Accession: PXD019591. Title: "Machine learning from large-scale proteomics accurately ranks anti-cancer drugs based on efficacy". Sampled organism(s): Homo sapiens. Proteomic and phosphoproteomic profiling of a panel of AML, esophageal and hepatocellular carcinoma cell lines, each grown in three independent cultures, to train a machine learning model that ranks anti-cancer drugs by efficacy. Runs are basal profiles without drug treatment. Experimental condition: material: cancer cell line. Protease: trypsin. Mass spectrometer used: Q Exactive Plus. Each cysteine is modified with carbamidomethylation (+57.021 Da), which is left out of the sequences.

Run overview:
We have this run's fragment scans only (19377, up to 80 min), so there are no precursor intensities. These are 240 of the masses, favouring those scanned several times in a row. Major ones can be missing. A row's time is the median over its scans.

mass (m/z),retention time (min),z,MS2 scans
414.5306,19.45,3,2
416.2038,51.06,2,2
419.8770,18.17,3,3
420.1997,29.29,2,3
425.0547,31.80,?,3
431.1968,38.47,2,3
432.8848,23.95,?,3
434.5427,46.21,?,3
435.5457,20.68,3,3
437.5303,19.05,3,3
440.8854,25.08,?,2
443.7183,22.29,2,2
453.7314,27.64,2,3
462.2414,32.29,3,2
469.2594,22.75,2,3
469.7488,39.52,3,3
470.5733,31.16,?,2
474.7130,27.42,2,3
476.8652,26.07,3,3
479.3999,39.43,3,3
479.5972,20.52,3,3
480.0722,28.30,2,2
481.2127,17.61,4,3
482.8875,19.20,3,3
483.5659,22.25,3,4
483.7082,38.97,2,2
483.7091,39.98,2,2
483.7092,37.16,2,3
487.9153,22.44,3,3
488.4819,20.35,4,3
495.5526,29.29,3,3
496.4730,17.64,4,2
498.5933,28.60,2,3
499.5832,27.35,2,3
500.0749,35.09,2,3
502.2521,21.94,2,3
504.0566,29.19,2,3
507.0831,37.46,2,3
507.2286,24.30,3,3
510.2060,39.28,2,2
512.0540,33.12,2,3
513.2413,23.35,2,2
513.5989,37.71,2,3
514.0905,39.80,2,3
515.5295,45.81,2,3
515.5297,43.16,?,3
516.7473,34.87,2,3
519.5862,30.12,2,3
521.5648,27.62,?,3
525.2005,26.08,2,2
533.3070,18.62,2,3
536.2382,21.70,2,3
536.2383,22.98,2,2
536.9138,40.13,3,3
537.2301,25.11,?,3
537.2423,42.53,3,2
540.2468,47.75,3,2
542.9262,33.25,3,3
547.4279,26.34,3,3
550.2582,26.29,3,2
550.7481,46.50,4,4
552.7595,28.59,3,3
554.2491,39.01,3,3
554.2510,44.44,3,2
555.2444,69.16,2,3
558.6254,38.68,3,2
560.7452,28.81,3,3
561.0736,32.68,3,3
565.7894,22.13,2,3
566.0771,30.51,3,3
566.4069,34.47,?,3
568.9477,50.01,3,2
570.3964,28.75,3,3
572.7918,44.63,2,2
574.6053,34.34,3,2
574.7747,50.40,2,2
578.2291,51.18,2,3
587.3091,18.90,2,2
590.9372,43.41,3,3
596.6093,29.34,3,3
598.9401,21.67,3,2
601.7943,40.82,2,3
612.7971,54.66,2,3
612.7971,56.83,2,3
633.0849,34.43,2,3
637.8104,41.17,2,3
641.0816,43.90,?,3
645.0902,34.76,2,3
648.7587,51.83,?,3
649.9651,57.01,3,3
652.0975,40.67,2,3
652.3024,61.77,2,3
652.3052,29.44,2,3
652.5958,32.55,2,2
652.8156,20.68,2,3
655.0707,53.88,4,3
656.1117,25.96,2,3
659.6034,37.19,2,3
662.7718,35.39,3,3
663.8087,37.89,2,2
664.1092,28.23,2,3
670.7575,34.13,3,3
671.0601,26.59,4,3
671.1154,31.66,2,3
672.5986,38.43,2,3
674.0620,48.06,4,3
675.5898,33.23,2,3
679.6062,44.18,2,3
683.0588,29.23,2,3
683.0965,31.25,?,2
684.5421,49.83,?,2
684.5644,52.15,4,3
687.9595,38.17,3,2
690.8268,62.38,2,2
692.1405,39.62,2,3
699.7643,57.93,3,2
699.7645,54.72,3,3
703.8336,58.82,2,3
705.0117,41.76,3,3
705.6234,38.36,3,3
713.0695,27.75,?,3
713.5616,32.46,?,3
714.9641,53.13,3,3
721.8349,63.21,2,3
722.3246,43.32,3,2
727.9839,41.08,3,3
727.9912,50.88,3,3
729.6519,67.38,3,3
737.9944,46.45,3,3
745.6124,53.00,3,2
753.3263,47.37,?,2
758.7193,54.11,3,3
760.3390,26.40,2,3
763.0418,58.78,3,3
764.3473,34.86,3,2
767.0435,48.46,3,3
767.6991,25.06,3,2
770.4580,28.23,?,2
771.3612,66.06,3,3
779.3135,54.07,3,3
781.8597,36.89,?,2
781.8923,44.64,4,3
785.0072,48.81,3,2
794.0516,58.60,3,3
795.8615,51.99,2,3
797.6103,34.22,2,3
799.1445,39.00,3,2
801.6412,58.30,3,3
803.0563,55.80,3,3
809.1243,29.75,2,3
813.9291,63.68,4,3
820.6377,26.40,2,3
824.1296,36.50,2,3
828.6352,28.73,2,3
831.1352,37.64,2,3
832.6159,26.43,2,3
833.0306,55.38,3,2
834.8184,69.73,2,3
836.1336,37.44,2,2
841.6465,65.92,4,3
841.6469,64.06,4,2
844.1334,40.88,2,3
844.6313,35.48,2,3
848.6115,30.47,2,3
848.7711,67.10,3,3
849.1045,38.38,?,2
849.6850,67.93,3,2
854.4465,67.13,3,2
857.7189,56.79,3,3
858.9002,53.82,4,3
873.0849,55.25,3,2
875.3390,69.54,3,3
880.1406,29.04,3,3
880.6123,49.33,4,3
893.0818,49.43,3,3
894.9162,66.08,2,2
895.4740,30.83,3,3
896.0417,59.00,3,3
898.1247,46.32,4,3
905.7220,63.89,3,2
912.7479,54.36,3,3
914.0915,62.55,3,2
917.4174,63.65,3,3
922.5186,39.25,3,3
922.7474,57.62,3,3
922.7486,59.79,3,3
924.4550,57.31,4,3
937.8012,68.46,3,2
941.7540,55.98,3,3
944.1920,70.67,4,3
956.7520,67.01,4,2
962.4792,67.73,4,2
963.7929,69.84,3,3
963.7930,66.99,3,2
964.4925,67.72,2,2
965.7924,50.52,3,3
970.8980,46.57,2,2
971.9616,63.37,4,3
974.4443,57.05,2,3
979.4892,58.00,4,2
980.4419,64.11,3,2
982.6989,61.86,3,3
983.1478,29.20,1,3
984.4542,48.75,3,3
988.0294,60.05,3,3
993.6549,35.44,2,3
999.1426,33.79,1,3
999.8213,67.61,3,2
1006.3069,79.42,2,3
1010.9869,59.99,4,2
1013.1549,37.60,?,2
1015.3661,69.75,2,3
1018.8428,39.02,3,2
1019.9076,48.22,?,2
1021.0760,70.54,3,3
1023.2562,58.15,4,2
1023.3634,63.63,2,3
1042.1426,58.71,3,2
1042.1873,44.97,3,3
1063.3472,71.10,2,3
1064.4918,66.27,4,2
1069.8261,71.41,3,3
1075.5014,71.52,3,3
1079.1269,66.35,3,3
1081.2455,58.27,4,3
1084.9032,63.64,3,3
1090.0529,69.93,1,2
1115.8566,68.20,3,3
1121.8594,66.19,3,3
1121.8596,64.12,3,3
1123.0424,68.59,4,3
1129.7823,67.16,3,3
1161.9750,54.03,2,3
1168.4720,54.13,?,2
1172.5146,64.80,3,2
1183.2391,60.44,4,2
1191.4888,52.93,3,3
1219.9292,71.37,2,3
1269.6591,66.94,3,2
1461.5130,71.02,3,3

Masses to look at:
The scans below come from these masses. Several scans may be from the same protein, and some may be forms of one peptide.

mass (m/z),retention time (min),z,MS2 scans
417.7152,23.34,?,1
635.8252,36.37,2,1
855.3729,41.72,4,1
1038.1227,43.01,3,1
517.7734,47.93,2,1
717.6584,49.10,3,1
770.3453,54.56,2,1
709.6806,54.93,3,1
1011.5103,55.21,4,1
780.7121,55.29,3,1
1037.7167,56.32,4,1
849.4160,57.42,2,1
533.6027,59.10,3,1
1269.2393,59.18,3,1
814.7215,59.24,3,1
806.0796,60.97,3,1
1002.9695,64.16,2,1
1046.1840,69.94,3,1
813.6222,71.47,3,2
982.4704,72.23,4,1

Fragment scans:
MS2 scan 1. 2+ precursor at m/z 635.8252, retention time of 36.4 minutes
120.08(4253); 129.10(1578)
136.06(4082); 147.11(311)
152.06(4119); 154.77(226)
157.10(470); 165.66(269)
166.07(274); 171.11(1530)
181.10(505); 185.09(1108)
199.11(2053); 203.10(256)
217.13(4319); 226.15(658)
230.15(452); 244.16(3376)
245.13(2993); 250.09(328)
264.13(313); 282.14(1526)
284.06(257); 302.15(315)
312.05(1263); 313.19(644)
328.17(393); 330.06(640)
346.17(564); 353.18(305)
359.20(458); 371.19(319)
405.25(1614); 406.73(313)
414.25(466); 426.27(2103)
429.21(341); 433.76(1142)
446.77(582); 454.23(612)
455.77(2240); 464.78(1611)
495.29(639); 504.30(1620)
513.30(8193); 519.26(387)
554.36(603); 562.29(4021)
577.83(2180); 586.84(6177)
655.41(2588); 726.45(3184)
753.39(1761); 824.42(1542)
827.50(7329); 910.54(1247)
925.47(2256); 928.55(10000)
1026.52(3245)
Sequences that fit:
1. FPTTATKIS[Phospho]PK, secure, 99%
From: Protein phosphatase 1 regulatory subunit 12A (PPP1R12A, O14974)
Annotation: immonium F (120.08), y1-H2O (129.10), y1 (147.11), internal PT-CO (171.11), internal PT-H2O (181.10), internal TT-H2O (185.09), internal PT (199.11), internal TT (203.10), a2 (217.13), y2-H2O (226.15), internal TK (230.15), y2 (244.16), b2 (245.13), y3-H3PO4 (313.19), b3-H2O (328.17), b3 (346.17), y8-H3PO4++ (414.25), y4-H3PO4 (426.27), b4-H2O (429.21), y8-H2O++ (454.23), y9-H3PO4++ (464.78), y10-H3PO4++ (513.30), y5-H3PO4 (554.36), y10++ (562.29), p-H3PO4++ (586.84), y6-H3PO4 (655.41), y7-H3PO4 (726.45), y6 (753.39), y7 (824.42), y8-H3PO4 (827.50), y8 (925.47), y9-H3PO4 (928.55), y9 (1026.52)

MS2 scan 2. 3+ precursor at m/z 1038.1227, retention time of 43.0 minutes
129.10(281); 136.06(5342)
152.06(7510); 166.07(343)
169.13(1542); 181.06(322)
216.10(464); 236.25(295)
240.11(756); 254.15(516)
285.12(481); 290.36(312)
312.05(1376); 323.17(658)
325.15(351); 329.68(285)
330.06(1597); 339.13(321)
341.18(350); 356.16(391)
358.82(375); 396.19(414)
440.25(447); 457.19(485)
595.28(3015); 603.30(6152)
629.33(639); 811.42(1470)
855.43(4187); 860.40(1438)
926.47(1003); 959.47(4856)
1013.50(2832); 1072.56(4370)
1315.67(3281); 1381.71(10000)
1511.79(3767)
Sequences that fit:
1. SQS[Phospho]SERGN[Deamidated]DQESSQPVGSVIVQEPTEEK, uncertain, 55%
2. SQS[Phospho]SERGNDQ[Deamidated]ESSQPVGSVIVQEPTEEK, outside chance, 15%
3. SQS[Phospho]SERGNDQESSQ[Deamidated]PVGSVIVQEPTEEK, outside chance, 10%
4. none of these, outside chance, 20%
From: P antigen family member 2 (PAGE2, Q7Z2X7) (or a close relative), if the peptide is right
Annotation for the first candidate: y1-H2O (129.10), b2 (216.10), internal PVG (254.15), b3-H3PO4 (285.12), internal PVGS (341.18), internal PVGSV (440.25), internal EPTE (457.19), y5 (603.30), y15-H2O++ (811.42), y16-NH3++ (855.43), y7 (860.40), y8 (959.47), y12 (1315.67), y14 (1511.79)

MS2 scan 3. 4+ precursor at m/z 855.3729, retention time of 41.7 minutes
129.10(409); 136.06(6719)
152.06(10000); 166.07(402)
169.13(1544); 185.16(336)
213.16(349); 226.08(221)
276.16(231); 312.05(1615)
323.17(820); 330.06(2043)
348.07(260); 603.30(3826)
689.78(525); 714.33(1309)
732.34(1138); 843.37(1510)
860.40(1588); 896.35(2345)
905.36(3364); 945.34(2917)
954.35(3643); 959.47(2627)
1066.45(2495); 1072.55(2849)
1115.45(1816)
Sequences that fit:
1. ARS[Phospho]QS[Phospho]SERGNDQESSQPVGSVIVQEPTEEK, outside chance, 30%
2. ARS[Phospho]QSS[Phospho]ERGNDQESSQPVGSVIVQEPTEEK, outside chance, 25%
3. ARSQS[Phospho]S[Phospho]ERGNDQESSQPVGSVIVQEPTEEK, outside chance, 25%
4. none of these, outside chance, 20%
From: P antigen family member 2 (PAGE2, Q7Z2X7), if the peptide is right
Annotation for the first candidate: y1-H2O (129.10), internal VI-CO (185.16), internal VI (213.16), y2 (276.16), y5 (603.30), b12-H3PO4++ (689.78), y6-H2O (714.33), y6 (732.34), y7-NH3 (843.37), y7 (860.40), b16-H3PO4++ (905.36), b16-H2O++ (945.34), b16++ (954.35), y8 (959.47), y9 (1072.55)

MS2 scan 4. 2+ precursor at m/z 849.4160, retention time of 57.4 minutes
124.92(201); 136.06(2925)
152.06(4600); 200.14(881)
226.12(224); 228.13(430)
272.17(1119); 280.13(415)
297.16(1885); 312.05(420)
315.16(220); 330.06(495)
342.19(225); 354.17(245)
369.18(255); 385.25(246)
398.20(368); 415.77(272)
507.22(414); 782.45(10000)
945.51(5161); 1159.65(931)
Sequences that fit:
1. NLSGS[Phospho]TLYPVSNIPR, favoured, 65%
2. NLS[Phospho]GSTLYPVSNIPR, outside chance, 25%
From: DNA-binding protein RFX7 (RFX7, Q2KHR2)
Annotation for the first candidate: a2 (200.14), b2 (228.13), y2 (272.17), b3-H2O (297.16), b3 (315.16), b4-H2O (354.17), y3 (385.25), internal PVSN (398.20), y7 (782.45), y8 (945.51), y10 (1159.65)

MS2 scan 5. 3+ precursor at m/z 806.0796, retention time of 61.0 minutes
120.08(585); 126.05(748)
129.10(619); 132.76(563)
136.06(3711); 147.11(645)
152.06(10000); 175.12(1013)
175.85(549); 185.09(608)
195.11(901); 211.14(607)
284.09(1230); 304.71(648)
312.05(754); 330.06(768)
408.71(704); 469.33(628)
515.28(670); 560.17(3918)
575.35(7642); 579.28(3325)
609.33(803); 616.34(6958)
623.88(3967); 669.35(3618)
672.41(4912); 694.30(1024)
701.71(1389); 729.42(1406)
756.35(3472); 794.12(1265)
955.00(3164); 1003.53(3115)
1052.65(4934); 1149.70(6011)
Sequences that fit:
1. S[Phospho]PSDPSHVSVPPPPLLLPAATTR, outside chance, 30%
2. SPSDPSHVS[Phospho]VPPPPLLLPAATTR, outside chance, 25%
3. SPS[Phospho]DPSHVSVPPPPLLLPAATTR, outside chance, 20%
4. SPSDPS[Phospho]HVSVPPPPLLLPAATTR, outside chance, 15%
From: Polyhomeotic-like protein 3 (PHC3, Q8NDX5)
Annotation for the first candidate: y1 (175.12), internal PS (185.09), internal PP (195.11), y11++ (575.35), y6 (616.34), y12++ (623.88), y13++ (672.41), y7 (729.42), y10 (1052.65), y11 (1149.70)

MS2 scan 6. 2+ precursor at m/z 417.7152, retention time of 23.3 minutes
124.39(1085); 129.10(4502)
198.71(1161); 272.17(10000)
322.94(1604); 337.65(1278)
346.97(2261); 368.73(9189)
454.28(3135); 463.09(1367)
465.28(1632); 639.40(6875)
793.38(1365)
Sequences that fit:
1. KGPS[Phospho]LPR, probable, 90%
From: Ankyrin repeat and MYND domain-containing protein 1 (ANKMY1, Q9P2S6)
Annotation: y2 (272.17), p-H3PO4++ (368.73), y4-H3PO4 (454.28), b5-H3PO4 (465.28)

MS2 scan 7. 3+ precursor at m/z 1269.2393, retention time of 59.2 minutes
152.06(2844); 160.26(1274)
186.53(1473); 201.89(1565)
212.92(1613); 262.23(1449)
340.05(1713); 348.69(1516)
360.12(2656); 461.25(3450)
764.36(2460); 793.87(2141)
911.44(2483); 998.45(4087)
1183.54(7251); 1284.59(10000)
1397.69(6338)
Sequences that fit:
1. STST[Phospho]PNVHM[Oxidation]VSTTAPMDSNLIQLTGQSFSTDAAGSR, outside chance, 20%
2. STS[Phospho]TPNVHM[Oxidation]VSTTAPMDSNLIQLTGQSFSTDAAGSR, outside chance, 5%
3. STSTPNVHM[Oxidation]VS[Phospho]TTAPMDSNLIQLTGQSFSTDAAGSR, outside chance, 5%
4. S[Phospho]TSTPNVHM[Oxidation]VSTTAPMDSNLIQLTGQSFSTDAAGSR, outside chance, 5%
5. none of these, favoured, 65%
From: Serine/threonine-protein kinase A-Raf (ARAF, P10398), if the peptide is right
Annotation for the first candidate: y5 (461.25), y8 (764.36), y9 (911.44), y10 (998.45), y12 (1183.54), y13 (1284.59), y14 (1397.69)

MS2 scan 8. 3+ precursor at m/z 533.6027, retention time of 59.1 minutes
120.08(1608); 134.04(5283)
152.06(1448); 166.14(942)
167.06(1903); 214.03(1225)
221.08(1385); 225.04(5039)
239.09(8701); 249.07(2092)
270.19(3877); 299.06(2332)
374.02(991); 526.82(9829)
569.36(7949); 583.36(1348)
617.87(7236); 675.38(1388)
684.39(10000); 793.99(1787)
Sequences that fit:
1. RLPIFSRLS[Phospho]ISDD, uncertain, 50%
2. RLPIFS[Phospho]RLSISDD, uncertain, 40%
From: mRNA decay activator protein ZFP36L1 (ZFP36L1, Q07352) (or a close relative)
Annotation for the first candidate: immonium F (120.08), y1 (134.04), y2 (249.07), b2 (270.19), b9-H3PO4++ (526.82), b10-H3PO4++ (583.36), b12-H3PO4++ (684.39)

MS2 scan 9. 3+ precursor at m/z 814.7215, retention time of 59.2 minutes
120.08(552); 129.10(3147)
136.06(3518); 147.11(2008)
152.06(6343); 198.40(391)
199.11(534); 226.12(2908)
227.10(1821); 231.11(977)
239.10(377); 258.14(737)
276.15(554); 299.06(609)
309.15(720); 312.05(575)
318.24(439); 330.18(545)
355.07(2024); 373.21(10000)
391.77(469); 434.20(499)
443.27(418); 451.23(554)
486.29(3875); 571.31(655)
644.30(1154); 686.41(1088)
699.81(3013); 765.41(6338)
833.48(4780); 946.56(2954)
Sequences that fit:
1. KIEEAMDGSET[Phospho]PQLFTVLPEK, favoured, 80%
2. KIEEAMDGS[Phospho]ETPQLFTVLPEK, outside chance, 10%
From: Splicing factor 3B subunit 2 (SF3B2, Q13435)
Annotation for the first candidate: immonium F (120.08), y1-H2O (129.10), y1 (147.11), internal PE-CO (199.11), internal PQ (226.12), internal PE (227.10), y2-H2O (258.14), y2 (276.15), y3 (373.21), y4 (486.29), b5 (571.31), y6 (686.41), b13-H3PO4++ (699.81), y7 (833.48), y8 (946.56)

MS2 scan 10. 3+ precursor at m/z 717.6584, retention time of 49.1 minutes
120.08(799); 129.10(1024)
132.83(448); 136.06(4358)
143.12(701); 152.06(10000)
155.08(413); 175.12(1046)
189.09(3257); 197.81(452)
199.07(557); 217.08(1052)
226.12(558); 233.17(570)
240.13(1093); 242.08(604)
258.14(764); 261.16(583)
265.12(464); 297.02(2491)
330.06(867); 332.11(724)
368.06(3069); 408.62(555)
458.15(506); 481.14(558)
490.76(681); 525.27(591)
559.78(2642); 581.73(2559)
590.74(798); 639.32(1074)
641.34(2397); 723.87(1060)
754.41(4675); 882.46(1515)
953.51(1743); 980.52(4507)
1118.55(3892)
Sequences that fit:
1. SEDSGIGLSASS[Phospho]PELSEHLR, favoured, 75%
2. SEDSGIGLS[Phospho]ASSPELSEHLR, outside chance, 5%
3. none of these, outside chance, 20%
From: Protein DOP1B (DOP1B, Q9Y3R5), if the peptide is right
Annotation for the first candidate: y1 (175.12), a2 (189.09), b2-H2O (199.07), b2 (217.08), internal SGI-H2O (240.13), internal SGI (258.14), b3 (332.11), b5-H2O (458.15), y8++ (490.76), y9-H3PO4++ (525.27), y5 (641.34), y8 (980.52)

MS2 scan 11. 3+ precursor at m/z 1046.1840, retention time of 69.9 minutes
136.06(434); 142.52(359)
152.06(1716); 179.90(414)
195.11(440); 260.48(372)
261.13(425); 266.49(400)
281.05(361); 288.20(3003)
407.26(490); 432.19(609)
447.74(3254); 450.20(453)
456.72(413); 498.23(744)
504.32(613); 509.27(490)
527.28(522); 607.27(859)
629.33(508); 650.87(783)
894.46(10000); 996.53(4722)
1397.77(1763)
Sequences that fit:
1. ASGSFAPISQTPPSFS[Phospho]PPPPLVPPAPEDLR, uncertain, 45%
2. ASGSFAPISQTPPS[Phospho]FSPPPPLVPPAPEDLR, outside chance, 10%
3. none of these, uncertain, 45%
From: Sorbin and SH3 domain-containing protein 1 (SORBS1, Q9BX66), if the peptide is right
Annotation for the first candidate: internal PP (195.11), y2 (288.20), internal PPLV (407.26), b5-H2O (432.19), y8++ (447.74), b5 (450.20), internal PPPLV (504.32), internal PISQT (527.28), internal PPAPED (607.27), y5 (629.33), y12++ (650.87), y8 (894.46), y19-H3PO4++ (996.53), y13 (1397.77)

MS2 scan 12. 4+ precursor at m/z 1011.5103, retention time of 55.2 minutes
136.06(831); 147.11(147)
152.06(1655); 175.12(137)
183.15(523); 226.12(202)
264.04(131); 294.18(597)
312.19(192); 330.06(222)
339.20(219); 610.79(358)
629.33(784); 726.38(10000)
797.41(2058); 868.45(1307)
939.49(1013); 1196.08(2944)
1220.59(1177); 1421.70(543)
Sequences that fit:
1. S[Phospho]PHPAIQPLQAPQPAVHVQGQEPLTASMLAAAPPQEQK, uncertain, 60%
2. none of these, uncertain, 40%
From: Polyadenylate-binding protein 4 (PABPC4, Q13310), if the peptide is right
Annotation: y1 (147.11), internal QP (226.12), internal PLT-H2O (294.18), internal PLT (312.19), internal IQP (339.20), b11++ (610.79), y5 (629.33), y6 (726.38), y7 (797.41), y8 (868.45), y9 (939.49), b22++ (1196.08), b11 (1220.59), b27-H2O++ (1421.70)

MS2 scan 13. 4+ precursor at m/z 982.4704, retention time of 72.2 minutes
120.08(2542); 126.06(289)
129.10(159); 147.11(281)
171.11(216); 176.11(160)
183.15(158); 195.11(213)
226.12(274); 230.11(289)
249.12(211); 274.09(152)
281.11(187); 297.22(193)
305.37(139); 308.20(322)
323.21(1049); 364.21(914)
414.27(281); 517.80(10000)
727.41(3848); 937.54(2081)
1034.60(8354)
Sequences that fit: not identified

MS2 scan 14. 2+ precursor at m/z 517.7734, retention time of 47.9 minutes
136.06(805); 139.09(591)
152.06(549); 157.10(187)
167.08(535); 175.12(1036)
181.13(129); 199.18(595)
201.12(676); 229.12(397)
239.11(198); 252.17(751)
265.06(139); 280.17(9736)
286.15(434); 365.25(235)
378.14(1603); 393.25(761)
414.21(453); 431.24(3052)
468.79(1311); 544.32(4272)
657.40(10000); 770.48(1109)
Sequences that fit:
1. S[Phospho]PLLLGAQR, secure, 99%
From: Rho guanine nucleotide exchange factor 26 (ARHGEF26, Q96DR7)
Annotation: b2-H3PO4 (167.08), y1 (175.12), b2 (265.06), b3-H3PO4 (280.17), y2-NH3 (286.15), b3 (378.14), b4-H3PO4 (393.25), y4-NH3 (414.21), y4 (431.24), p-H3PO4++ (468.79), y5 (544.32), y6 (657.40), y7 (770.48)

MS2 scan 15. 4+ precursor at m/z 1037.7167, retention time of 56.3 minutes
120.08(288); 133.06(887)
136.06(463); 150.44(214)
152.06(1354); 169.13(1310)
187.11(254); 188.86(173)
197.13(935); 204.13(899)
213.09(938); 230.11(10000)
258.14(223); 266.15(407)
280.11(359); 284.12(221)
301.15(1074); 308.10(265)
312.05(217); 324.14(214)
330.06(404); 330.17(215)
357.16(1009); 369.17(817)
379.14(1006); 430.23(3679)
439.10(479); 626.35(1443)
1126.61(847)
Sequences that fit: unidentified

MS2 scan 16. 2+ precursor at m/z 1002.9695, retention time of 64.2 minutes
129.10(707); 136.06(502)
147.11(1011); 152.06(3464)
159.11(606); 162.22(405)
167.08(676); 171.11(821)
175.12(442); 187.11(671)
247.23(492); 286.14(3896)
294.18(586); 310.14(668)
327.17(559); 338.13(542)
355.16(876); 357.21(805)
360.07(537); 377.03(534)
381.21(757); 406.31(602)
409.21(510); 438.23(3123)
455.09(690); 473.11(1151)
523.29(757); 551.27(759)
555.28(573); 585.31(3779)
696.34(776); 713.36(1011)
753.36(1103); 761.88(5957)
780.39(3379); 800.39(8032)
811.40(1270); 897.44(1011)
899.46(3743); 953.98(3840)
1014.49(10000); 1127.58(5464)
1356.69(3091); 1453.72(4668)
Sequences that fit:
1. LGDVS[Phospho]PTQIDVSQFGSFK, secure, 99%
From: Microtubule-associated protein 1B (MAP1B, P46821)
Annotation: y1-H2O (129.10), y1 (147.11), internal VS-CO (159.11), b2 (171.11), internal VS (187.11), b3 (286.14), y2 (294.18), internal PTQ (327.17), y3 (381.21), y4 (438.23), b6-H3PO4 (551.27), y10-H2O++ (555.28), y5 (585.31), y6-NH3 (696.34), y6 (713.36), y14-H3PO4++ (761.88), b8-H3PO4 (780.39), y7 (800.39), y15-H3PO4++ (811.40), y17-H3PO4++ (897.44), y8 (899.46), p-H3PO4++ (953.98), y9 (1014.49), y10 (1127.58), y12 (1356.69), y13 (1453.72)

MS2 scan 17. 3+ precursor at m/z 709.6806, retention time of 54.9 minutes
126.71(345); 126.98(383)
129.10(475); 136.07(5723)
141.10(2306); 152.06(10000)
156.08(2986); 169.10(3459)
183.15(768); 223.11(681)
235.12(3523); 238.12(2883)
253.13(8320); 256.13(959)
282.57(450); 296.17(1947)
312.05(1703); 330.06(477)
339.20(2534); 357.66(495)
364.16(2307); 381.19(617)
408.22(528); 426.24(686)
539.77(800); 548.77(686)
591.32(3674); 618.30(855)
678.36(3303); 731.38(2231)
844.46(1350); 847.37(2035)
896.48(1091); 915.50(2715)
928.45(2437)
Sequences that fit:
1. T[Phospho]SSIHQLIAPASYSPIQPH, uncertain, 40%
2. TS[Phospho]SIHQLIAPASYSPIQPH, outside chance, 30%
3. TSS[Phospho]IHQLIAPASYSPIQPH, outside chance, 20%
From: Polyhomeotic-like protein 3 (PHC3, Q8NDX5)
Annotation for the first candidate: y1 (156.08), y2-H2O (235.12), internal PAS-H2O (238.12), y2 (253.13), internal PAS (256.13), y5++ (296.17), internal PIQ (339.20), y3-NH3 (364.16), y3 (381.19), y10-H2O++ (539.77), y10++ (548.77), y5 (591.32), y6 (678.36), b7 (847.37), y8 (928.45)

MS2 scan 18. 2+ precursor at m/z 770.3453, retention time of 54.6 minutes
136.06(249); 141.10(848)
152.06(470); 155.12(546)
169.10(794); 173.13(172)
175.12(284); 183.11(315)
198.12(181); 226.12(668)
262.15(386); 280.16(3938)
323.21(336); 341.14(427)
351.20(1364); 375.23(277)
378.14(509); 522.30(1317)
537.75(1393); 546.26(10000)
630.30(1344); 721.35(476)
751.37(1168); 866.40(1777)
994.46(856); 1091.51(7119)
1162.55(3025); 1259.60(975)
Sequences that fit:
1. S[Phospho]LPAPQDNDFLSR, secure, 99%
From: Receptor-interacting serine/threonine-protein kinase 2 (RIPK2, O43353)
Annotation: internal PA-CO (141.10), internal PA (169.10), y1 (175.12), b2-H3PO4 (183.11), internal PQ-CO (198.12), internal PQ (226.12), y2 (262.15), b3-H3PO4 (280.16), internal PQD (341.14), b4-H3PO4 (351.20), y3 (375.23), b3 (378.14), y4 (522.30), y9-NH3++ (537.75), y9++ (546.26), y11++ (630.30), p-H3PO4++ (721.35), y6 (751.37), y7 (866.40), y8 (994.46), y9 (1091.51), y10 (1162.55), y11 (1259.60)

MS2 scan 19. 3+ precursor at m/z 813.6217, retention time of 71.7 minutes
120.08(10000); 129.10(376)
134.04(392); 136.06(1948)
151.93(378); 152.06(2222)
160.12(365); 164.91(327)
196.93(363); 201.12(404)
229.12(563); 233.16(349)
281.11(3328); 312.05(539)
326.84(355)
Sequences that fit:
1. VEAKEES[Phospho]EES[Phospho]DEDM[Oxidation]GFGLFD, uncertain, 60%
2. none of these, uncertain, 40%
From: Putative ribosomal protein uL10-like (RPLP0P6, Q8NHW5) (or a close relative), if the peptide is right
Annotation: immonium F (120.08), y1 (134.04), a2 (201.12), b2 (229.12), y2 (281.11)

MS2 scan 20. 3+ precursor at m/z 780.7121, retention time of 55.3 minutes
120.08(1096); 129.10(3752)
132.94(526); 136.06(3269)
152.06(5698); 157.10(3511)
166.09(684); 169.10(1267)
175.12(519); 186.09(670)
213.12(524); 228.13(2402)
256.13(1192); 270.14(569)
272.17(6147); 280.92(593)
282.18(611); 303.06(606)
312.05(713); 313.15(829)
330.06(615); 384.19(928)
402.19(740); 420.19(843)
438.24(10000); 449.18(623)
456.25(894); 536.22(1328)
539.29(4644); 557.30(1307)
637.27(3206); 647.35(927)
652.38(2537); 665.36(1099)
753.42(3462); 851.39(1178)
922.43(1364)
Sequences that fit:
1. GVASSPAISFGQQSTATLTPS[Phospho]PR, probable, 90%
From: Roundabout homolog 2 (ROBO2, Q9HCK4)
Annotation: immonium F (120.08), a2 (129.10), b2 (157.10), internal PA (169.10), y1 (175.12), internal GQ (186.09), b3 (228.13), internal SPA (256.13), y2 (272.17), internal PAI (282.18), b5-H2O (384.19), b5 (402.19), internal SFGQ (420.19), y4-H3PO4 (438.24), y4 (536.22), y5-H3PO4 (539.29), y5 (637.27), y6-H3PO4 (652.38), b8-H2O (665.36), y7-H3PO4 (753.42), y7 (851.39), y8 (922.43)

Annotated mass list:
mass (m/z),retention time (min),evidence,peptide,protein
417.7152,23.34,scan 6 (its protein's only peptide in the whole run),KGPS[Phospho]LPR,ANKMY1 (rests on one peptide)
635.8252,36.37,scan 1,FPTTATKIS[Phospho]PK,PPP1R12A
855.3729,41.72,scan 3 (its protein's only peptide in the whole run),ARS[Phospho]QS[Phospho]SERGNDQESSQPVGSVIVQEPTEEK (only a guess),"PAGE2, if the peptide is right (rests on one peptide)"
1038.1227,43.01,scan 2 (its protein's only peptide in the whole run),SQS[Phospho]SERGN[Deamidated]DQESSQPVGSVIVQEPTEEK (uncertain),"PAGE2 (or a close relative), if the peptide is right (rests on one peptide)"
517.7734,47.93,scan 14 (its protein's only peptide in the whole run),S[Phospho]PLLLGAQR,ARHGEF26 (rests on one peptide)
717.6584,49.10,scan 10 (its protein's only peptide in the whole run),SEDSGIGLSASS[Phospho]PELSEHLR (uncertain),"DOP1B, if the peptide is right (rests on one peptide)"
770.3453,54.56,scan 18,S[Phospho]LPAPQDNDFLSR,RIPK2
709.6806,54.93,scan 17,T[Phospho]SSIHQLIAPASYSPIQPH (site uncertain),PHC3
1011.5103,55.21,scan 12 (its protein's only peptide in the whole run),S[Phospho]PHPAIQPLQAPQPAVHVQGQEPLTASMLAAAPPQEQK (uncertain),"PABPC4, if the peptide is right (rests on one peptide)"
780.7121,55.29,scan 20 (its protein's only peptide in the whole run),GVASSPAISFGQQSTATLTPS[Phospho]PR,ROBO2 (rests on one peptide)
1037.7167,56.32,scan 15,unknown,-
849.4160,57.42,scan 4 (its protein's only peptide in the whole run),NLSGS[Phospho]TLYPVSNIPR (site uncertain),RFX7 (rests on one peptide)
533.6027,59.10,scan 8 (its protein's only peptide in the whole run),RLPIFSRLS[Phospho]ISDD (site uncertain),ZFP36L1 (or a close relative) (rests on one peptide)
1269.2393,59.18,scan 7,STST[Phospho]PNVHM[Oxidation]VSTTAPMDSNLIQLTGQSFSTDAAGSR (only a guess),"ARAF, if the peptide is right"
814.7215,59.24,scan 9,KIEEAMDGSET[Phospho]PQLFTVLPEK (site uncertain),SF3B2
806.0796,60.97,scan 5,S[Phospho]PSDPSHVSVPPPPLLLPAATTR (site uncertain),PHC3
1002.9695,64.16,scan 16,LGDVS[Phospho]PTQIDVSQFGSFK,MAP1B
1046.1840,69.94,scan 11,ASGSFAPISQTPPSFS[Phospho]PPPPLVPPAPEDLR (only a guess),"SORBS1, if the peptide is right"
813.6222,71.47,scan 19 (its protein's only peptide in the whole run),VEAKEES[Phospho]EES[Phospho]DEDM[Oxidation]GFGLFD (uncertain),"RPLP0P6 (or a close relative), if the peptide is right (rests on one peptide)"
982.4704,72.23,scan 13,unknown,-

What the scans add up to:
- Scans 5 and 17: 2 peptides of Polyhomeotic-like protein 3 (PHC3, Q8NDX5). These scans cover residues 285-303 and 653-675 of its 983 residues.